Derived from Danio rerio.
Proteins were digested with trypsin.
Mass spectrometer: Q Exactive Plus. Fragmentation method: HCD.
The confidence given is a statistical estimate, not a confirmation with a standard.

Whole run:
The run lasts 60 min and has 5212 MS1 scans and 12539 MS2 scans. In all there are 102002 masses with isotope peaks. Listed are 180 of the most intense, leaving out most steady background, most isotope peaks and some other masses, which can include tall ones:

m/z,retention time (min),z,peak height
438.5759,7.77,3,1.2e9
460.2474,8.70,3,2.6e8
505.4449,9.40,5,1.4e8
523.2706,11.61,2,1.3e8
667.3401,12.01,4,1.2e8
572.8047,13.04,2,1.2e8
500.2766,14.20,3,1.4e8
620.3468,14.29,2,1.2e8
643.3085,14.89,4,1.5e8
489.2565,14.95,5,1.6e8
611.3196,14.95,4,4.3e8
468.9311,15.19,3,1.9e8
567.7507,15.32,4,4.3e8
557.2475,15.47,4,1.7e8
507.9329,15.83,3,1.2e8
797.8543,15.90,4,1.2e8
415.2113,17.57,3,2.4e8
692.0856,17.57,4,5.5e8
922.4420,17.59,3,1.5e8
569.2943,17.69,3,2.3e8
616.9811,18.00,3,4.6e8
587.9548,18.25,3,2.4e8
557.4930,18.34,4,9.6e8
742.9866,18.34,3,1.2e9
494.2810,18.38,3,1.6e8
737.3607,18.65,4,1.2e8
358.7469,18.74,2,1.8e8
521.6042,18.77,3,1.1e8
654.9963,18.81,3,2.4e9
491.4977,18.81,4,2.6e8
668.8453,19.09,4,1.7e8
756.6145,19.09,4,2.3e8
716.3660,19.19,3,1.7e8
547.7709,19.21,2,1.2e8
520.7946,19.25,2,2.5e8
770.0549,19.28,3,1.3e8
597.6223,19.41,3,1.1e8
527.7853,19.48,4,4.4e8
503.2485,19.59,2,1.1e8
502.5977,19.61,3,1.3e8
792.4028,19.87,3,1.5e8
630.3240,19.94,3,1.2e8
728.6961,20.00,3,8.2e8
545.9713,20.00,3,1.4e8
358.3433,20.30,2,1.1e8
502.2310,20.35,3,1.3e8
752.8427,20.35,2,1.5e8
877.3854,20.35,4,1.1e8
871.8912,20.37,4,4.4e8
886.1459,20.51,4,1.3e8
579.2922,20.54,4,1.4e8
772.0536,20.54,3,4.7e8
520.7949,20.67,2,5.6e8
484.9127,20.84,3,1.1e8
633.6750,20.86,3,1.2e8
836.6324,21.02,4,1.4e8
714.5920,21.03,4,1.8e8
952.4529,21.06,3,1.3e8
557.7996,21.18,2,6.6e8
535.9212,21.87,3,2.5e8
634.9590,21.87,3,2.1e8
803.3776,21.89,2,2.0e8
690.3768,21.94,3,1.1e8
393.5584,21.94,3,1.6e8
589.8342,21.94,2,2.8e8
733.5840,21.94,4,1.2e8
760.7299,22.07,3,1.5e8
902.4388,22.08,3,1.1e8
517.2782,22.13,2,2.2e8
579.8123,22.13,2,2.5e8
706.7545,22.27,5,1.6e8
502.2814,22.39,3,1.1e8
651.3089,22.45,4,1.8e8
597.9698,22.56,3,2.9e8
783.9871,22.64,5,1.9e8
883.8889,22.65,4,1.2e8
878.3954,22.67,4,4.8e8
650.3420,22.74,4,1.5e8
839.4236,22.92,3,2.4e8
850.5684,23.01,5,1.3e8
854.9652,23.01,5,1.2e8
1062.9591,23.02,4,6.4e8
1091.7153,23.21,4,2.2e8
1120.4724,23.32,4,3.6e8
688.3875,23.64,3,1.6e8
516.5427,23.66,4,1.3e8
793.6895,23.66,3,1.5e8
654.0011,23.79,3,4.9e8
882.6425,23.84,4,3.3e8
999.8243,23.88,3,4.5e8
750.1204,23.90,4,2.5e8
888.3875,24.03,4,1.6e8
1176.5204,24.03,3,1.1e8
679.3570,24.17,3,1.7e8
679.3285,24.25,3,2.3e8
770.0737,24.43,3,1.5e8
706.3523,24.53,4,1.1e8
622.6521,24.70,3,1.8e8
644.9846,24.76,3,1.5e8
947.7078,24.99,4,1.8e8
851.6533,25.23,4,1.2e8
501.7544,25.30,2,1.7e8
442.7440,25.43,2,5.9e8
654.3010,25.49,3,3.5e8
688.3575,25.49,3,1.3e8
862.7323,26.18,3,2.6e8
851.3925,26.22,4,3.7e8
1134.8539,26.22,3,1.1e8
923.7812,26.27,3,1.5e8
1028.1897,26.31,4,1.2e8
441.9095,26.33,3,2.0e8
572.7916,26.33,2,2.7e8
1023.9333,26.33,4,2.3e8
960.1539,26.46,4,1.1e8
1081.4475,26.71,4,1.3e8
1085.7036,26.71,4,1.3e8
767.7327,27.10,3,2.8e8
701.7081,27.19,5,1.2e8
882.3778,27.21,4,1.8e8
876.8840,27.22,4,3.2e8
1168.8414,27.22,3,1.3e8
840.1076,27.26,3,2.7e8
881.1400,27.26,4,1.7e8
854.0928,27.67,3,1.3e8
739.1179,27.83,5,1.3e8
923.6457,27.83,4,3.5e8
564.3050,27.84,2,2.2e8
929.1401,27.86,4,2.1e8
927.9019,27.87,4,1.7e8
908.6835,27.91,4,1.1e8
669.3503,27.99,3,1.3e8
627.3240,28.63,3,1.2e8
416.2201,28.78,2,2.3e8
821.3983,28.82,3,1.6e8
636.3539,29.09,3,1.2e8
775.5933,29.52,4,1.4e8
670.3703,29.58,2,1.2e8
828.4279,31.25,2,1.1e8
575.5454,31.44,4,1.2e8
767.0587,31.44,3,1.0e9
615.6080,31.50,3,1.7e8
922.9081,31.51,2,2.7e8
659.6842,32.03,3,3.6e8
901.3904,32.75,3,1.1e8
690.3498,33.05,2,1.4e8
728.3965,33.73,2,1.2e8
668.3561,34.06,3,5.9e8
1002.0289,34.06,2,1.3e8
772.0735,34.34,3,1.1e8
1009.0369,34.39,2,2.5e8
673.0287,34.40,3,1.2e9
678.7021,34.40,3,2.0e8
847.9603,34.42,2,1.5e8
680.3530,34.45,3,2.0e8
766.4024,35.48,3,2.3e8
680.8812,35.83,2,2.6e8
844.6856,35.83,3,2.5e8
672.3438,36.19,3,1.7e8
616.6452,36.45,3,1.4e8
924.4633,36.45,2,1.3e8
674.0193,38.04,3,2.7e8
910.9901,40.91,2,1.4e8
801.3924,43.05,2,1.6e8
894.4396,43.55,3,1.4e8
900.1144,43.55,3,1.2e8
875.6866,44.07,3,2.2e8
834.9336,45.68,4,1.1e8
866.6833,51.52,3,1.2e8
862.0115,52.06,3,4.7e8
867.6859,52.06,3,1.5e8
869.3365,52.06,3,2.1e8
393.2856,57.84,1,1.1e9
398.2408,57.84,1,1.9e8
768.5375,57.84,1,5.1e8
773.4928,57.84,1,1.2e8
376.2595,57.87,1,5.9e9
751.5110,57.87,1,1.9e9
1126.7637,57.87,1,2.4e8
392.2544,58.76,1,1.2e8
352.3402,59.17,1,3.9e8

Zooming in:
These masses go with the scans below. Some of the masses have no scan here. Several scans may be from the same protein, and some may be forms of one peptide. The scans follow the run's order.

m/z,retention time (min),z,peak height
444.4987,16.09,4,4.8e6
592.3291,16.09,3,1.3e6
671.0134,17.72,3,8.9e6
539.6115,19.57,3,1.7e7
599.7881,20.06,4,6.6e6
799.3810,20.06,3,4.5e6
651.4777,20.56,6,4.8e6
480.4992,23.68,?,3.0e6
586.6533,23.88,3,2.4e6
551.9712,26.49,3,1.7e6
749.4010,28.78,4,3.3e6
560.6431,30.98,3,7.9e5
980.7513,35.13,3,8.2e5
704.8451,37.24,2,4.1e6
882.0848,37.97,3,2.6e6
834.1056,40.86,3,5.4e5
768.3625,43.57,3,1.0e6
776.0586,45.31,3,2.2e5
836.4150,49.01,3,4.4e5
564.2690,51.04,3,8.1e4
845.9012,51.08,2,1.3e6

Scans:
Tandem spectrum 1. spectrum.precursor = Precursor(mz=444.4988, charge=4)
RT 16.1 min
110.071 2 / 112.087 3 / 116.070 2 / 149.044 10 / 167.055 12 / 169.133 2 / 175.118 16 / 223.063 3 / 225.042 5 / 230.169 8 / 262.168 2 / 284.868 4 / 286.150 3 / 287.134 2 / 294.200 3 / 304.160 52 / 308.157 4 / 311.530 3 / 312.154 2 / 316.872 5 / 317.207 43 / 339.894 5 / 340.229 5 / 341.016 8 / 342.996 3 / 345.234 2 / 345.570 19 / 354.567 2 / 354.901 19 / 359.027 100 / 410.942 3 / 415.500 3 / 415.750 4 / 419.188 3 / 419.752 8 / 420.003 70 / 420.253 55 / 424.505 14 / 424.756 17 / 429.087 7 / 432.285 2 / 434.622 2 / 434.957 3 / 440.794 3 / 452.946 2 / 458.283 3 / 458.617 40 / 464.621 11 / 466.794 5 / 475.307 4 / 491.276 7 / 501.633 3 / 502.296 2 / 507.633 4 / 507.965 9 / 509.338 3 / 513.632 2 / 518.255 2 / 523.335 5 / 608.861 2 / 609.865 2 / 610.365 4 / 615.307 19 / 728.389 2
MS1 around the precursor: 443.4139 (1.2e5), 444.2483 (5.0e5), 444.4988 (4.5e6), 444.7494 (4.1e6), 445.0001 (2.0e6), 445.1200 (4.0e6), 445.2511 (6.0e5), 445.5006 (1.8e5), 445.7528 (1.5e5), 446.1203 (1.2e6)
Sequences that fit:
  [+229.1629]-HRK[+229.1629]S[+79.9663]LPVDER (very strong)
Interpreted peaks: 175.12 -> y1, 304.16 -> y2, 419.19 -> y3, 518.26 -> y4, 615.31 -> y5, 308.16 -> y5++, 728.39 -> y6, 262.17 -> b2++, 440.79 -> b3++, 294.20 -> b3+++, 491.28 -> b8+++, 286.15 -> y2-H2O, 287.13 -> y2-NH3, 432.29 -> b3-NH3++, 475.31 -> b4-H3PO4++, 420.00 -> parent-H3PO4++++, 312.15 -> internal-PVD, 110.07 -> immonium H, 112.09 -> immonium R-NH3, 230.17 -> tag ion, 420.25 -> parent-H3PO4++++ iso1

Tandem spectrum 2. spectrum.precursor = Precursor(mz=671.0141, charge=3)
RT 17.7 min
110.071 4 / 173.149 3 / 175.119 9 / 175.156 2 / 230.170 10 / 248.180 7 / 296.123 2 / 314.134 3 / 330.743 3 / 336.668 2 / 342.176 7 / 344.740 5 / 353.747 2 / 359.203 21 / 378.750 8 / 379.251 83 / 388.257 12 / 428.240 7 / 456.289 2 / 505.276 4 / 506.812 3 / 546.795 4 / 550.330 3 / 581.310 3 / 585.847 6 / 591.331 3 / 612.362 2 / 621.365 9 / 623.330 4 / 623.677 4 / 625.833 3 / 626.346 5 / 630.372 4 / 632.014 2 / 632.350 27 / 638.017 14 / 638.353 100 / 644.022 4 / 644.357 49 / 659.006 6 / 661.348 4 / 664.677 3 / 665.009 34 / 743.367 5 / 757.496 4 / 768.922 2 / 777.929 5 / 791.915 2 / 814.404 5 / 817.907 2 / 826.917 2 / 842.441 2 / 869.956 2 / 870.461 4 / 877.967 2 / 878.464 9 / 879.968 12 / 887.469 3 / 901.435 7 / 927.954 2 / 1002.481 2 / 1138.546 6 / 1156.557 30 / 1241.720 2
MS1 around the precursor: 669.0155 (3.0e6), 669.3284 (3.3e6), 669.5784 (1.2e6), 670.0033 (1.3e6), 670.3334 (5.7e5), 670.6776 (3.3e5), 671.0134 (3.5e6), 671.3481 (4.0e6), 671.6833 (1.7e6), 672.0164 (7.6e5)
Sequences that fit:
  [+229.1629]-TK[+229.1629]S[+79.9663]PGTSAAPSEPSR (very strong)
Interpreted peaks: 175.12 -> y1, 359.20 -> y3, 336.67 -> y6++, 743.37 -> y7, 814.40 -> y8, 901.44 -> y9, 1002.48 -> y10, 1156.56 -> y12, 344.74 -> b2++, 428.24 -> b3++, 505.28 -> b5++, 826.92 -> b12++, 342.18 -> y3-NH3, 1138.55 -> y12-H2O, 791.92 -> y14-H3PO4++, 757.50 -> b3-H3PO4, 379.25 -> b3-H3PO4++, 456.29 -> b5-H3PO4++, 506.81 -> b6-H3PO4++, 546.80 -> b6-H2O++, 550.33 -> b7-H3PO4++, 585.85 -> b8-H3PO4++, 625.83 -> b8-H2O++, 1241.72 -> b9-H3PO4, 621.37 -> b9-H3PO4++, 661.35 -> b9-H2O++, 777.93 -> b12-H3PO4++, 817.91 -> b12-H2O++, 638.35 -> parent-H3PO4+++, 665.01 -> parent-H2O+++, 296.12 -> internal-PSE-H2O, 314.13 -> internal-PSE, 230.17 -> tag ion

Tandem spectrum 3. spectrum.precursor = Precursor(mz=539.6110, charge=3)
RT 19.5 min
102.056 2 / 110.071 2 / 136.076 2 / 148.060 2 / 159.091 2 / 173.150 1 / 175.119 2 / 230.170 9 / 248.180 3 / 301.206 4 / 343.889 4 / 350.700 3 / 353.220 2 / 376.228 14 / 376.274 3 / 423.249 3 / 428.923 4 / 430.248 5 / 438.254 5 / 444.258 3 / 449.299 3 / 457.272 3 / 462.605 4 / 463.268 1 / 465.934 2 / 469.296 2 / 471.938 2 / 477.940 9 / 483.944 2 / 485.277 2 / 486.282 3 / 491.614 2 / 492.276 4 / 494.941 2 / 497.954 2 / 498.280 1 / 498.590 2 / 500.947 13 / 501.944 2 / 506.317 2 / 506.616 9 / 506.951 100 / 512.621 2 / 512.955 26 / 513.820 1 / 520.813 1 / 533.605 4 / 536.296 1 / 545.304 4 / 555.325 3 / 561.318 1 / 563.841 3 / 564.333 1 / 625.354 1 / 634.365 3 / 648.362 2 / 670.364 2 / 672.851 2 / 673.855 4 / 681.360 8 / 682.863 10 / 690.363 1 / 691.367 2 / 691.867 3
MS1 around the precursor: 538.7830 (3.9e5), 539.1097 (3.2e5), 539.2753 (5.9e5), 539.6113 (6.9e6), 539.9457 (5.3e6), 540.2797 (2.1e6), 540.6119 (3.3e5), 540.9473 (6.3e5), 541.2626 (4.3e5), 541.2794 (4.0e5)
Sequences that fit: unassigned

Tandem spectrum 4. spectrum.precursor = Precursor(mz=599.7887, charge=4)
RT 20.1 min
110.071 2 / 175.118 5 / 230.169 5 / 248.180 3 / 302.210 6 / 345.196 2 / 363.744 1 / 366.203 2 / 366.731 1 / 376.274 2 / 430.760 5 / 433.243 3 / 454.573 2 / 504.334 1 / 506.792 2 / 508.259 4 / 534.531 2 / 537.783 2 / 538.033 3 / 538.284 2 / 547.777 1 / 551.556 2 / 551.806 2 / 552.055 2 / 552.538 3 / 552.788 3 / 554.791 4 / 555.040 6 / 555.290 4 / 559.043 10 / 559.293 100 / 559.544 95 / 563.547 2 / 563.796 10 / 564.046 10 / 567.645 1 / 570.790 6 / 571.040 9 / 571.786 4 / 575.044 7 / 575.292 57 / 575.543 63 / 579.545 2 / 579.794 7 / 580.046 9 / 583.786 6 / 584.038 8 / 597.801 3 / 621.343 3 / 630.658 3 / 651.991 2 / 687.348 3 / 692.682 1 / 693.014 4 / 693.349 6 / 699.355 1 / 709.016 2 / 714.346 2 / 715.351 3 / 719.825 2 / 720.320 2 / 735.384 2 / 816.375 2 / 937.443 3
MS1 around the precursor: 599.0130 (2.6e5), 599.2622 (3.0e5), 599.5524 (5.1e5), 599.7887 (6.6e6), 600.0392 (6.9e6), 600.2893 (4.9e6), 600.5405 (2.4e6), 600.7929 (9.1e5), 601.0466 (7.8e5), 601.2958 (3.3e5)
Sequences that fit:
  [+229.1629]-DYLNSDREM[+15.9949]S[+79.9663]QEAK[+229.1629]R (strong)
  [+229.1629]-DYLNS[+79.9663]DREM[+15.9949]SQEAK[+229.1629]R (very weak)
Interpreted peaks, taking the likeliest candidate: 175.12 -> y1, 302.21 -> y3++, 366.73 -> y4++, 430.76 -> y5++, 345.20 -> b1, 508.26 -> b2, 621.34 -> b3, 735.38 -> b4, 937.44 -> b6, 719.83 -> b10-H3PO4++, 575.29 -> parent-H3PO4++++, 583.79 -> parent-CH4SO++++, 230.17 -> tag ion, 575.54 -> parent-H3PO4++++ iso1, 584.04 -> parent-CH4SO++++ iso1, 720.32 -> b10-H3PO4++ iso1

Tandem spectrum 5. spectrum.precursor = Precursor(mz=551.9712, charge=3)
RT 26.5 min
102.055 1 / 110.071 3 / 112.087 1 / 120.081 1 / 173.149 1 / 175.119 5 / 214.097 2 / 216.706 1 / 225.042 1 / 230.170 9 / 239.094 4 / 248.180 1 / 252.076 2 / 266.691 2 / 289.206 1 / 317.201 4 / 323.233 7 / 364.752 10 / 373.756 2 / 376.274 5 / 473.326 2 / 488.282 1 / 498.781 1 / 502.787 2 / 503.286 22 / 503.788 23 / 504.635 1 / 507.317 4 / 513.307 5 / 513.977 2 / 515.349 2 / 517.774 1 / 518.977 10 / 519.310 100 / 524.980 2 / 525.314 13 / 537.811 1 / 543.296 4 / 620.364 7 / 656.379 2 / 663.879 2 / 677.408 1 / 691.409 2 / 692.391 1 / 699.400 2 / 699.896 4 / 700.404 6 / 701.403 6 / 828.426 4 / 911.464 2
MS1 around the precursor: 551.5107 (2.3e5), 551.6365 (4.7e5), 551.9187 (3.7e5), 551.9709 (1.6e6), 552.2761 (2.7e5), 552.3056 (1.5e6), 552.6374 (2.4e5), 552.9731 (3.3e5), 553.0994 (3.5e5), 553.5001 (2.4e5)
Sequences that fit:
  [+229.1629]-SPELGDT[+79.9663]LK[+229.1629]R (very strong)
Interpreted peaks: 175.12 -> y1, 266.69 -> y2++, 323.23 -> y3++, 317.20 -> b1, 543.30 -> b3, 656.38 -> b4, 828.43 -> b6, 515.35 -> y2-NH3, 364.75 -> y4-H3PO4++, 507.32 -> y7-H3PO4++, 620.36 -> y9-H3PO4++, 911.46 -> b7-H3PO4, 691.41 -> b9-H3PO4++, 289.21 -> a1, 519.31 -> parent-H3PO4+++, 102.06 -> immonium E, 112.09 -> immonium R-NH3, 230.17 -> tag ion

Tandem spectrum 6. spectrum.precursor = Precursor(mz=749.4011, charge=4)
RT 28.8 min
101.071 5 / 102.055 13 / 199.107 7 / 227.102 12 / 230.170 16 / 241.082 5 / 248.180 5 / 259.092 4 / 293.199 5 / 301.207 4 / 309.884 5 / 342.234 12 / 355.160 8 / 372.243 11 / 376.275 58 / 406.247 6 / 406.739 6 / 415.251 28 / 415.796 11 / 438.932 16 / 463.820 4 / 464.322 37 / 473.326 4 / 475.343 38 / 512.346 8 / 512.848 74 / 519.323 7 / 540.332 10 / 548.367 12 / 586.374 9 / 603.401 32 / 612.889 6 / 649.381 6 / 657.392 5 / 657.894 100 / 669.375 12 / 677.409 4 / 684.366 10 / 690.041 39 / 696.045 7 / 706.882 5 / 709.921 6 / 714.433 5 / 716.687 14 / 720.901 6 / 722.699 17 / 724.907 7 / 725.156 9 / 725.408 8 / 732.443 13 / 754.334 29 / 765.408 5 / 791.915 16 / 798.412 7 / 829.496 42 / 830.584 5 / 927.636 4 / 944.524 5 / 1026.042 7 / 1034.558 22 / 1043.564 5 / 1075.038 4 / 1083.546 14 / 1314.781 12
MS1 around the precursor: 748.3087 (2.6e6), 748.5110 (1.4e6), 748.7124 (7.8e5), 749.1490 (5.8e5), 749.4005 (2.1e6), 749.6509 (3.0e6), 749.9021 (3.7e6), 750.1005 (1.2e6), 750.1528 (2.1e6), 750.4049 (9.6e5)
Sequences that fit:
  [+229.1629]-TLPRPSRPPT[+79.9663]PPTQSQDPEQVK[+229.1629] (moderate)
  [+229.1629]-T[+79.9663]LPRPSRPPTPPTQSQDPEQVK[+229.1629] (very weak)
  [+229.1629]-TLPRPS[+79.9663]RPPTPPTQSQDPEQVK[+229.1629] (very weak)
Interpreted peaks, taking the likeliest candidate: 376.28 -> y1, 475.34 -> y2, 603.40 -> y3, 732.44 -> y4, 829.50 -> y5, 415.25 -> y5++, 944.52 -> y6, 791.92 -> y12++, 519.32 -> b7++, 706.88 -> b10++, 1026.04 -> b16++, 1083.55 -> b17++, 722.70 -> b17+++, 586.37 -> y3-NH3, 714.43 -> y4-H2O, 406.25 -> y5-H2O++, 406.74 -> y5-NH3++, 1314.78 -> b10-H3PO4, 657.89 -> b10-H3PO4++, 1034.56 -> b17-H3PO4++, 1075.04 -> b17-NH3++, 724.91 -> parent-H3PO4++++, 199.11 -> internal-PT, 227.10 -> internal-PE, 355.16 -> internal-PEQ, 101.07 -> immonium Q, 102.06 -> immonium E, 230.17 -> tag ion, 725.16 -> parent-H3PO4++++ iso1, 725.41 -> parent-H3PO4++++ iso2

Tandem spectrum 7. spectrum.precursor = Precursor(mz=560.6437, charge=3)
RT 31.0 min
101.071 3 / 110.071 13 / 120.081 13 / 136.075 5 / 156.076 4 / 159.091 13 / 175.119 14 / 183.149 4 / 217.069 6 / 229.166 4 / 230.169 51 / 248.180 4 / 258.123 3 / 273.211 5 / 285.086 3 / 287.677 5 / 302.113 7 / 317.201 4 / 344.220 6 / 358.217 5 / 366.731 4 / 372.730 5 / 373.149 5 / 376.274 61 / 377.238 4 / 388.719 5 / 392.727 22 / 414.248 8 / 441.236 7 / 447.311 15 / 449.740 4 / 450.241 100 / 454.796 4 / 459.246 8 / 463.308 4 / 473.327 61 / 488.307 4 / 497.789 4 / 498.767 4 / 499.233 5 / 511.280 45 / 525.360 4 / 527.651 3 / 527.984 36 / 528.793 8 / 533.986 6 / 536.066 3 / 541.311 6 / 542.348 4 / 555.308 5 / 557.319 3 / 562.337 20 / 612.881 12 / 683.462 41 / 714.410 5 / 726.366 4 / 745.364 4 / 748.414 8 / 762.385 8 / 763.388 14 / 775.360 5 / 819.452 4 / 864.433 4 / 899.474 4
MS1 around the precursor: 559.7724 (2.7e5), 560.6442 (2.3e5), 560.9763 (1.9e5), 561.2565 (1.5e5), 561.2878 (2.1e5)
Sequences that fit:
  [+229.1629]-DRTLS[+79.9663]DPLPK[+229.1629] (strong)
Interpreted peaks: 376.27 -> y1, 473.33 -> y2, 683.46 -> y4, 358.22 -> b4++, 499.23 -> b6++, 392.73 -> b5-H3PO4++, 899.47 -> b6-H3PO4, 450.24 -> b6-H3PO4++, 498.77 -> b7-H3PO4++, 555.31 -> b8-H3PO4++, 317.20 -> a1, 527.98 -> parent-H3PO4+++, 230.17 -> tag ion

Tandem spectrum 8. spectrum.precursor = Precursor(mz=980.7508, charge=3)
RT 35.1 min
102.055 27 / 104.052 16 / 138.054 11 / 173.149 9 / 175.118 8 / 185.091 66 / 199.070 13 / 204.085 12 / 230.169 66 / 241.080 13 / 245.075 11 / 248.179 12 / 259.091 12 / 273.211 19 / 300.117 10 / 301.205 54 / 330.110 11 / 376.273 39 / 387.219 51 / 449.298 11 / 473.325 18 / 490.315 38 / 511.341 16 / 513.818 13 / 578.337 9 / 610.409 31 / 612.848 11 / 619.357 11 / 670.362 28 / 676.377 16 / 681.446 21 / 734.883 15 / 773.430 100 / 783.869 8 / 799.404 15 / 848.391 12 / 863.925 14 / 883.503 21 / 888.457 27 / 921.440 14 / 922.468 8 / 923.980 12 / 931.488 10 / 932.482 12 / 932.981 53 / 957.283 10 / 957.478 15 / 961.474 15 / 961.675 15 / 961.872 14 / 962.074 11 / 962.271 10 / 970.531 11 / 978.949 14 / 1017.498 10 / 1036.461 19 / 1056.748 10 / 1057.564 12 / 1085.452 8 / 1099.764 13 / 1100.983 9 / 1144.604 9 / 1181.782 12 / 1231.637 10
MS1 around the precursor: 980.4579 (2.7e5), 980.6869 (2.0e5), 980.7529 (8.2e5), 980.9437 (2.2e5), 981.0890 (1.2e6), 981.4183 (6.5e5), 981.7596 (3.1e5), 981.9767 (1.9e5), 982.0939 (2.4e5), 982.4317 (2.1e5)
Sequences that fit:
  [+229.1629]-APLVASDSSSSGGS[+79.9663]DS[+79.9663]EEDPGENK[+229.1629] (weak)
  [+229.1629]-APLVASDSSSS[+79.9663]GGS[+79.9663]DSEEDPGENK[+229.1629] (very weak)
  [+229.1629]-APLVASDSSSS[+79.9663]GGSDS[+79.9663]EEDPGENK[+229.1629] (very weak)
Interpreted peaks, taking the likeliest candidate: 376.27 -> y1, 490.32 -> y2, 619.36 -> y3, 676.38 -> y4, 773.43 -> y5, 387.22 -> y5++, 888.46 -> y6, 1017.50 -> y7, 301.21 -> b1, 511.34 -> b3, 610.41 -> b4, 681.45 -> b5, 883.50 -> b7, 970.53 -> b8, 1057.56 -> b9, 1144.60 -> b10, 1231.64 -> b11, 273.21 -> a1, 241.08 -> internal-EE-H2O, 245.08 -> internal-ED, 259.09 -> internal-EE, 102.06 -> immonium E, 230.17 -> tag ion

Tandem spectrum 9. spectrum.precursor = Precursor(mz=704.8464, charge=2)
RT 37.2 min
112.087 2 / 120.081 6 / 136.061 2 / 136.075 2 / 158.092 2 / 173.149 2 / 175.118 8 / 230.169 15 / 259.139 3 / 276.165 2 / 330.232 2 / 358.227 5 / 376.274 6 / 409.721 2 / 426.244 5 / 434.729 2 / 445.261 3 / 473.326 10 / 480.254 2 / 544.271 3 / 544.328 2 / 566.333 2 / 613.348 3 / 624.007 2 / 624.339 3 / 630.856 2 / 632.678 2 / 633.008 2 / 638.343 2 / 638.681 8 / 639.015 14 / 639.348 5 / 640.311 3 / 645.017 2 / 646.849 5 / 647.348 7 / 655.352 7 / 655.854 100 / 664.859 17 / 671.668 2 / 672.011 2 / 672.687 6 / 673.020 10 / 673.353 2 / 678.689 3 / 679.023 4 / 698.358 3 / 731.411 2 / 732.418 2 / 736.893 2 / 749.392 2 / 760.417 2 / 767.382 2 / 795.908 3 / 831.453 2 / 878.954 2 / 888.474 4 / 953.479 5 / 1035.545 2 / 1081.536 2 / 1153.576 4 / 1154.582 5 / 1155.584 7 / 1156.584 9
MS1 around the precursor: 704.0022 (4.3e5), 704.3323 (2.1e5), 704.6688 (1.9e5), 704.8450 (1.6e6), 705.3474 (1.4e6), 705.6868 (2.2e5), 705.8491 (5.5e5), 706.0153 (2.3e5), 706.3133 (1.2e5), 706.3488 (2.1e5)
Sequences that fit:
  [+229.1629]-QSVS[+79.9663]FAGFTR (very strong)
Interpreted peaks: 175.12 -> y1, 276.17 -> y2, 480.25 -> y4, 698.36 -> y6, 358.23 -> b1, 445.26 -> b2, 544.33 -> b3, 158.09 -> y1-NH3, 259.14 -> y2-NH3, 767.38 -> y7-H3PO4, 953.48 -> y9-H3PO4, 613.35 -> b4-H3PO4, 760.42 -> b5-H3PO4, 831.45 -> b6-H3PO4, 888.47 -> b7-H3PO4, 1035.55 -> b8-H3PO4, 330.23 -> a1, 655.85 -> parent-H3PO4++, 112.09 -> immonium R-NH3, 120.08 -> immonium F, 230.17 -> tag ion

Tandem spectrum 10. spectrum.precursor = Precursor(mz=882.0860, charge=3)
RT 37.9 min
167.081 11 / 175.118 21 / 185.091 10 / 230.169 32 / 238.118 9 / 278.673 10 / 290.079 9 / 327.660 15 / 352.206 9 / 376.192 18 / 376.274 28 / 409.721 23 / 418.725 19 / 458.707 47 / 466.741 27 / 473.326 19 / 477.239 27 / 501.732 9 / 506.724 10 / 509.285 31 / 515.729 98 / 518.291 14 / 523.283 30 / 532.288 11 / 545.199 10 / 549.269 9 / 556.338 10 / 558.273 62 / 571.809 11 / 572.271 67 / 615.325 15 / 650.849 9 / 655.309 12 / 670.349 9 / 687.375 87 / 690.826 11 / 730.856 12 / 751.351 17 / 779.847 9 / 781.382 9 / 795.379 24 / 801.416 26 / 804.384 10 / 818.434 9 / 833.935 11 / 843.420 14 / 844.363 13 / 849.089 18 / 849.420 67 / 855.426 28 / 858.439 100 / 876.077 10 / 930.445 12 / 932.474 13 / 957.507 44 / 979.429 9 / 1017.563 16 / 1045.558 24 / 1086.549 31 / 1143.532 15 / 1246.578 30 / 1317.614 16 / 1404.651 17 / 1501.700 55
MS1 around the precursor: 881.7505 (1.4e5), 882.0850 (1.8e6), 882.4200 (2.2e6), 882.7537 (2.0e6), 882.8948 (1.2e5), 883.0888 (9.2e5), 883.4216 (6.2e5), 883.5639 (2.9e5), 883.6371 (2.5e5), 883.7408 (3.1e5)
Sequences that fit:
  [+229.1629]-TRS[+79.9663]FDNLPSAC[+57.0215]EVGNPLTSNR (weak)
  [+229.1629]-T[+79.9663]RSFDNLPSAC[+57.0215]EVGNPLTSNR (weak)
Interpreted peaks, taking the likeliest candidate: 175.12 -> y1, 376.19 -> y3, 477.24 -> y4, 687.38 -> y6, 801.42 -> y7, 858.44 -> y8, 957.51 -> y9, 1086.55 -> y10, 1246.58 -> y11, 1317.61 -> y12, 1404.65 -> y13, 1501.70 -> y14, 751.35 -> y14++, 327.66 -> b3++, 458.71 -> b5++, 515.73 -> b6++, 1143.53 -> b7, 572.27 -> b7++, 779.85 -> b11++, 844.36 -> b12++, 979.43 -> b15++, 670.35 -> y6-NH3, 556.34 -> b3-H3PO4, 278.67 -> b3-H3PO4++, 352.21 -> b4-H3PO4++, 818.43 -> b5-H3PO4, 409.72 -> b5-H3PO4++, 932.47 -> b6-H3PO4, 466.74 -> b6-H3PO4++, 506.72 -> b6-H2O++, 1045.56 -> b7-H3PO4, 523.28 -> b7-H3PO4++, 571.81 -> b8-H3PO4++, 615.33 -> b9-H3PO4++, 655.31 -> b9-H2O++, 650.85 -> b10-H3PO4++, 690.83 -> b10-H2O++, 730.86 -> b11-H3PO4++, 795.38 -> b12-H3PO4++, 930.45 -> b15-H3PO4++, 849.42 -> parent-H3PO4+++, 876.08 -> parent-H2O+++, 167.08 -> internal-PS-H2O, 185.09 -> internal-PS, 290.08 -> internal-C[+57.0215]E, 545.20 -> internal-PSAC[+57.0215]E, 230.17 -> tag ion

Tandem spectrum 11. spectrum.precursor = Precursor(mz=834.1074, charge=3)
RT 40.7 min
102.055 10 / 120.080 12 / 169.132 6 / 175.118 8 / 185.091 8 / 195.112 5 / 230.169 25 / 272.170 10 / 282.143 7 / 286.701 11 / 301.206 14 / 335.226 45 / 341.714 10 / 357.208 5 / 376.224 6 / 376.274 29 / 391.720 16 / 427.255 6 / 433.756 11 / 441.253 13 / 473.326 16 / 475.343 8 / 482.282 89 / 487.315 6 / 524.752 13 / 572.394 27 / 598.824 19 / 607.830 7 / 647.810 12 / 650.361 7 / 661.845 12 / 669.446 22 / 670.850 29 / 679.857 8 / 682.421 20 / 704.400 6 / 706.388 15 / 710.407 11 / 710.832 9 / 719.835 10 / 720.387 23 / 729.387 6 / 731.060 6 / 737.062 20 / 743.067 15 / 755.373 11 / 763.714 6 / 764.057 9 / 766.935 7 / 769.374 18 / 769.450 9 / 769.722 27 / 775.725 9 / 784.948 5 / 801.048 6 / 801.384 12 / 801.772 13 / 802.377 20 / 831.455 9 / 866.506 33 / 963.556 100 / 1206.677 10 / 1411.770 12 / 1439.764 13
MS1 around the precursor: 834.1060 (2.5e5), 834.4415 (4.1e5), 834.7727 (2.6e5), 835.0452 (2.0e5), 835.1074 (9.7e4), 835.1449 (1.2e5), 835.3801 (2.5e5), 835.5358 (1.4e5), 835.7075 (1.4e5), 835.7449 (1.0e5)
Sequences that fit:
  [+229.1629]-TRPES[+79.9663]VSLDSGVPPSPSIIPR (very strong)
Interpreted peaks: 175.12 -> y1, 272.17 -> y2, 682.42 -> y6, 341.71 -> y6++, 769.45 -> y7, 866.51 -> y8, 433.76 -> y8++, 963.56 -> y9, 482.28 -> y9++, 1206.68 -> y12, 487.32 -> b2, 357.21 -> b4++, 647.81 -> b9++, 719.84 -> b11++, 769.37 -> b12++, 376.22 -> y7-H2O++, 391.72 -> b5-H3PO4++, 441.25 -> b6-H3PO4++, 524.75 -> b7-H2O++, 598.82 -> b9-H3PO4++, 670.85 -> b11-H3PO4++, 710.83 -> b11-H2O++, 1439.76 -> b12-H3PO4, 720.39 -> b12-H3PO4++, 185.09 -> internal-PS, 195.11 -> internal-PP, 282.14 -> internal-PPS, 102.06 -> immonium E, 230.17 -> tag ion

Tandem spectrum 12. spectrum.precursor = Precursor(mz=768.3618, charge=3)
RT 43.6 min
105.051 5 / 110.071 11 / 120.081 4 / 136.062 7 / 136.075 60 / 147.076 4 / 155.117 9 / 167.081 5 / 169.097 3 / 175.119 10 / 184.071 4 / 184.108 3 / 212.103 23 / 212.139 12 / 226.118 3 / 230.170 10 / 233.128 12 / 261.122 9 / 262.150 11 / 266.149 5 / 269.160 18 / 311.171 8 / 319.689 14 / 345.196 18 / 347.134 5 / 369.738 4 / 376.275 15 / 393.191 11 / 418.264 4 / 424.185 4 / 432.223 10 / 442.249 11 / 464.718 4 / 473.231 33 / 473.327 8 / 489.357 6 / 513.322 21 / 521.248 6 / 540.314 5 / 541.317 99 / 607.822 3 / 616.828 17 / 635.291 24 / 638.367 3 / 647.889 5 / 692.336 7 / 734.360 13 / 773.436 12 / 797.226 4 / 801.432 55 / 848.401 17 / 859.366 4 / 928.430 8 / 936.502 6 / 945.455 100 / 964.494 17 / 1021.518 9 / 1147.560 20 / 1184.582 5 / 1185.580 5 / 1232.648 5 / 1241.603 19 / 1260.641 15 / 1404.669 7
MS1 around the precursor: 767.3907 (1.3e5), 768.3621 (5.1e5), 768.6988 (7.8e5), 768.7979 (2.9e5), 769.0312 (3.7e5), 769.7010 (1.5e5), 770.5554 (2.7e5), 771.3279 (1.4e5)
Sequences that fit:
  [+229.1629]-DPVPYYGGS[+79.9663]LPNVNQMSR (very strong)
Interpreted peaks: 175.12 -> y1, 262.15 -> y2, 393.19 -> y3, 521.25 -> y4, 635.29 -> y5, 734.36 -> y6, 848.40 -> y7, 945.46 -> y8, 473.23 -> y8++, 345.20 -> b1, 442.25 -> b2, 541.32 -> b3, 638.37 -> b4, 801.43 -> b5, 964.49 -> b6, 1021.52 -> b7, 928.43 -> y8-NH3, 464.72 -> y8-NH3++, 1184.58 -> y11-H3PO4, 1241.60 -> y12-H3PO4, 1404.67 -> y13-H3PO4, 1147.56 -> b9-H3PO4, 1260.64 -> b10-H3PO4, 513.32 -> a3, 773.44 -> a5, 936.50 -> a6, 184.11 -> internal-PN-CO, 212.10 -> internal-PN, 233.13 -> internal-PY-CO, 261.12 -> internal-PY, 311.17 -> internal-PNV, 424.19 -> internal-PYY, 136.08 -> immonium Y, 230.17 -> tag ion, 1185.58 -> y11-H3PO4 iso1

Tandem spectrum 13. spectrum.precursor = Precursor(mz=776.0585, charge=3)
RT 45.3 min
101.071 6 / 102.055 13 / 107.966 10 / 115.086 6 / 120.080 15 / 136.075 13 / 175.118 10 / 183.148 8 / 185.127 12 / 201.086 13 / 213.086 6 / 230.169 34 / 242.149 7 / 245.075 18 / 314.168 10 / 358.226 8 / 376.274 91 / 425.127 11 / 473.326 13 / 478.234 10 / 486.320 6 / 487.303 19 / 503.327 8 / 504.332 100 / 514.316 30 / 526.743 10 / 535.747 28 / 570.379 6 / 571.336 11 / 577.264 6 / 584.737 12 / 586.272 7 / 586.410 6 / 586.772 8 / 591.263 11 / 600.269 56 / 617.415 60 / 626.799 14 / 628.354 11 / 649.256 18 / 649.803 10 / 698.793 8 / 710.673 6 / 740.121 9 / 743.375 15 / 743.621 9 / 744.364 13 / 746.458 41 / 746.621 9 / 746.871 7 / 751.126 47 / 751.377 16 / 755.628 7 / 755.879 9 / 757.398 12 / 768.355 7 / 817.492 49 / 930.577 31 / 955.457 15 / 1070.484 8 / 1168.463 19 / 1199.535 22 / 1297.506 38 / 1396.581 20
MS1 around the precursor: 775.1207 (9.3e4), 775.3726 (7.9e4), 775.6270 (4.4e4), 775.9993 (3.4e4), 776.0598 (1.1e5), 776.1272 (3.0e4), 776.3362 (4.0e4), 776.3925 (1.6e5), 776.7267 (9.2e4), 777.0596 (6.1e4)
Sequences that fit:
  [+229.1629]-QGVGGES[+79.9663]EDEVLAELQK[+229.1629] (very strong)
Interpreted peaks: 376.27 -> y1, 504.33 -> y2, 617.42 -> y3, 746.46 -> y4, 817.49 -> y5, 930.58 -> y6, 358.23 -> b1, 514.32 -> b3, 571.34 -> b4, 628.35 -> b5, 757.40 -> b6, 1168.46 -> b9, 1297.51 -> b10, 1396.58 -> b11, 487.30 -> y2-NH3, 955.46 -> b8-H3PO4, 1070.48 -> b9-H3PO4, 1199.54 -> b10-H3PO4, 486.32 -> a3, 185.13 -> internal-LA, 201.09 -> internal-AE, 242.15 -> internal-LQ, 245.08 -> internal-ED, 314.17 -> internal-LAE, 101.07 -> immonium Q, 102.06 -> immonium E, 230.17 -> tag ion

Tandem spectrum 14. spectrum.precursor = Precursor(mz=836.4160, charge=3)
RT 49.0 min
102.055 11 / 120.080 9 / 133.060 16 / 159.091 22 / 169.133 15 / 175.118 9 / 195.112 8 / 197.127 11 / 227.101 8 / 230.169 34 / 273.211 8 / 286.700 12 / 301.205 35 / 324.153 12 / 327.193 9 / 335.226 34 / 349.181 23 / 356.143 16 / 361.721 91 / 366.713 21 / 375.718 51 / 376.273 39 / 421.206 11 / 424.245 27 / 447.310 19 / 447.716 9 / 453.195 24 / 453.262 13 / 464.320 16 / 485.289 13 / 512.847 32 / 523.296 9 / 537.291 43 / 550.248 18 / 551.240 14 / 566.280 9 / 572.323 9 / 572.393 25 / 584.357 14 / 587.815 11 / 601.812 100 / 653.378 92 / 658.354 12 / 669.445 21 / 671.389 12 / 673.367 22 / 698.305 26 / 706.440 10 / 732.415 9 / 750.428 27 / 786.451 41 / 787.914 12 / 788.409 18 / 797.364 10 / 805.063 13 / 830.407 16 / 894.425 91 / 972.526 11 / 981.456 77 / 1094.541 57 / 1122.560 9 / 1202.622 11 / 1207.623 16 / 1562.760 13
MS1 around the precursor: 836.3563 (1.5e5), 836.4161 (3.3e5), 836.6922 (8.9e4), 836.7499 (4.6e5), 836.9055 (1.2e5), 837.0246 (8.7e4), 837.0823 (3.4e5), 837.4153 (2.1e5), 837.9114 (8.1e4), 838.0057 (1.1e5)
Sequences that fit:
  [+229.1629]-APSVS[+79.9663]PPPEEILSPVFSDSSR (very strong)
Interpreted peaks: 175.12 -> y1, 349.18 -> y3, 551.24 -> y5, 698.31 -> y6, 894.43 -> y8, 447.72 -> y8++, 981.46 -> y9, 1094.54 -> y10, 1207.62 -> y11, 1562.76 -> y14, 830.41 -> y15++, 301.21 -> b1, 485.29 -> b3, 584.36 -> b4, 653.38 -> b5-H3PO4, 750.43 -> b6-H3PO4, 1202.62 -> b10-H3PO4, 273.21 -> a1, 324.15 -> internal-PPE, 356.14 -> internal-PEE, 421.21 -> internal-PPPE, 453.20 -> internal-PPEE, 550.25 -> internal-PPPEE, 566.28 -> internal-PPEEI, 102.06 -> immonium E, 120.08 -> immonium F, 230.17 -> tag ion

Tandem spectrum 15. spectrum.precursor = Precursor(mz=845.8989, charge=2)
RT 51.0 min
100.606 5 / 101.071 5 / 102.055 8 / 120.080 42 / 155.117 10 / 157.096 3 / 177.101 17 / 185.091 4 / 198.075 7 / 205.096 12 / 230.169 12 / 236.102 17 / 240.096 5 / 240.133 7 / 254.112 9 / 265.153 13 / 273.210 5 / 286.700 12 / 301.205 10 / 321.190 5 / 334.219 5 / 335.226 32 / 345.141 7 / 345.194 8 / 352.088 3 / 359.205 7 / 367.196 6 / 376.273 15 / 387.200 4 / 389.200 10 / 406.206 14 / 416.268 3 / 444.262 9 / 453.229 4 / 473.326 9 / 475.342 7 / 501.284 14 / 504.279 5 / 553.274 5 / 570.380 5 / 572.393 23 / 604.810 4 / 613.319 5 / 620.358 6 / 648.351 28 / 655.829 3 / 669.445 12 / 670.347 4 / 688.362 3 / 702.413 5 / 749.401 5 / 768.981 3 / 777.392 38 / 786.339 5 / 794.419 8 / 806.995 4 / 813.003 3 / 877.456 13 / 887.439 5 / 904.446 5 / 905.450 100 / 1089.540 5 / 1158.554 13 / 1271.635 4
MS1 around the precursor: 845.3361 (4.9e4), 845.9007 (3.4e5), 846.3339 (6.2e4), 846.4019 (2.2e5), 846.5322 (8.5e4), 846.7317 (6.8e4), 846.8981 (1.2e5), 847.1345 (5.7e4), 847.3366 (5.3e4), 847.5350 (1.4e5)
Sequences that fit:
  [+229.1629]-DVGFEQPSS[+79.9663]IGFV (strong)
Interpreted peaks: 265.15 -> y2, 786.34 -> y7, 345.19 -> b1, 444.26 -> b2, 501.28 -> b3, 648.35 -> b4, 777.39 -> b5, 905.45 -> b6, 1089.54 -> b8, 504.28 -> y5-H3PO4, 688.36 -> y7-H3PO4, 887.44 -> b6-H2O, 1158.55 -> b9-H3PO4, 1271.64 -> b10-H3PO4, 416.27 -> a2, 620.36 -> a4, 749.40 -> a5, 877.46 -> a6, 157.10 -> internal-VG, 177.10 -> internal-GF-CO, 185.09 -> internal-PS, 205.10 -> internal-GF, 352.09 -> internal-PSS[+79.9663], 101.07 -> immonium Q, 102.06 -> immonium E, 120.08 -> immonium F, 230.17 -> tag ion

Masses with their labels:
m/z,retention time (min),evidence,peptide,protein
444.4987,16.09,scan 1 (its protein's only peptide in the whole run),[+229.1629]-HRK[+229.1629]S[+79.9663]LPVDER,use1 (rests on one peptide)
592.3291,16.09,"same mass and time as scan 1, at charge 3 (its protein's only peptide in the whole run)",[+229.1629]-HRK[+229.1629]S[+79.9663]LPVDER,use1 (rests on one peptide)
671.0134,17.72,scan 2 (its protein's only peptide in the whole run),[+229.1629]-TK[+229.1629]S[+79.9663]PGTSAAPSEPSR,rad23aa (rests on one peptide)
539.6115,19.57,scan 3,unassigned,-
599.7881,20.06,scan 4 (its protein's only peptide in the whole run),[+229.1629]-DYLNSDREM[+15.9949]S[+79.9663]QEAK[+229.1629]R (site uncertain),thoc2 (rests on one peptide)
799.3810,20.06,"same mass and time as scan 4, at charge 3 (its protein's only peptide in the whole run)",[+229.1629]-DYLNSDREM[+15.9949]S[+79.9663]QEAK[+229.1629]R (site uncertain),thoc2 (rests on one peptide)
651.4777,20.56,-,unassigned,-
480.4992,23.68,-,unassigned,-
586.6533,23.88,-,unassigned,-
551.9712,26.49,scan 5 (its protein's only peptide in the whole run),[+229.1629]-SPELGDT[+79.9663]LK[+229.1629]R,mtcl3a (rests on one peptide)
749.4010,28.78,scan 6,[+229.1629]-TLPRPSRPPT[+79.9663]PPTQSQDPEQVK[+229.1629] (site uncertain),kif13ba
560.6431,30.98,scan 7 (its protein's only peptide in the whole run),[+229.1629]-DRTLS[+79.9663]DPLPK[+229.1629],lrsam1 (rests on one peptide)
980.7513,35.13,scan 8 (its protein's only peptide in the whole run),[+229.1629]-APLVASDSSSSGGS[+79.9663]DS[+79.9663]EEDPGENK[+229.1629] (site uncertain),ppp6r2a (rests on one peptide)
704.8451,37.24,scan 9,[+229.1629]-QSVS[+79.9663]FAGFTR,mRNA decay activator protein ZFP36 (A5D6V0)
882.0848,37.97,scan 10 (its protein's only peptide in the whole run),[+229.1629]-TRS[+79.9663]FDNLPSAC[+57.0215]EVGNPLTSNR (site uncertain),mtmr3 (rests on one peptide)
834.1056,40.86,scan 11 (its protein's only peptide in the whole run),[+229.1629]-TRPES[+79.9663]VSLDSGVPPSPSIIPR,dock2 (rests on one peptide)
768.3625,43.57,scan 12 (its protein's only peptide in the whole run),[+229.1629]-DPVPYYGGS[+79.9663]LPNVNQMSR,crtc2 (rests on one peptide)
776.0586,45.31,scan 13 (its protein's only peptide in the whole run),[+229.1629]-QGVGGES[+79.9663]EDEVLAELQK[+229.1629],tada3 (rests on one peptide)
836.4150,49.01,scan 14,[+229.1629]-APSVS[+79.9663]PPPEEILSPVFSDSSR,mRNA decay activator protein ZFP36 (A5D6V0)
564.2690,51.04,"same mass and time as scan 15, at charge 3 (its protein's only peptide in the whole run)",[+229.1629]-DVGFEQPSS[+79.9663]IGFV,lcat (rests on one peptide)
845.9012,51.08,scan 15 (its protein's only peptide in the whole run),[+229.1629]-DVGFEQPSS[+79.9663]IGFV,lcat (rests on one peptide)

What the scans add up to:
- Scans 9 and 14: 2 peptides of mRNA decay activator protein ZFP36 (zgc:162730, A5D6V0). These scans cover residues 191-200 and 216-236 of its 336 residues.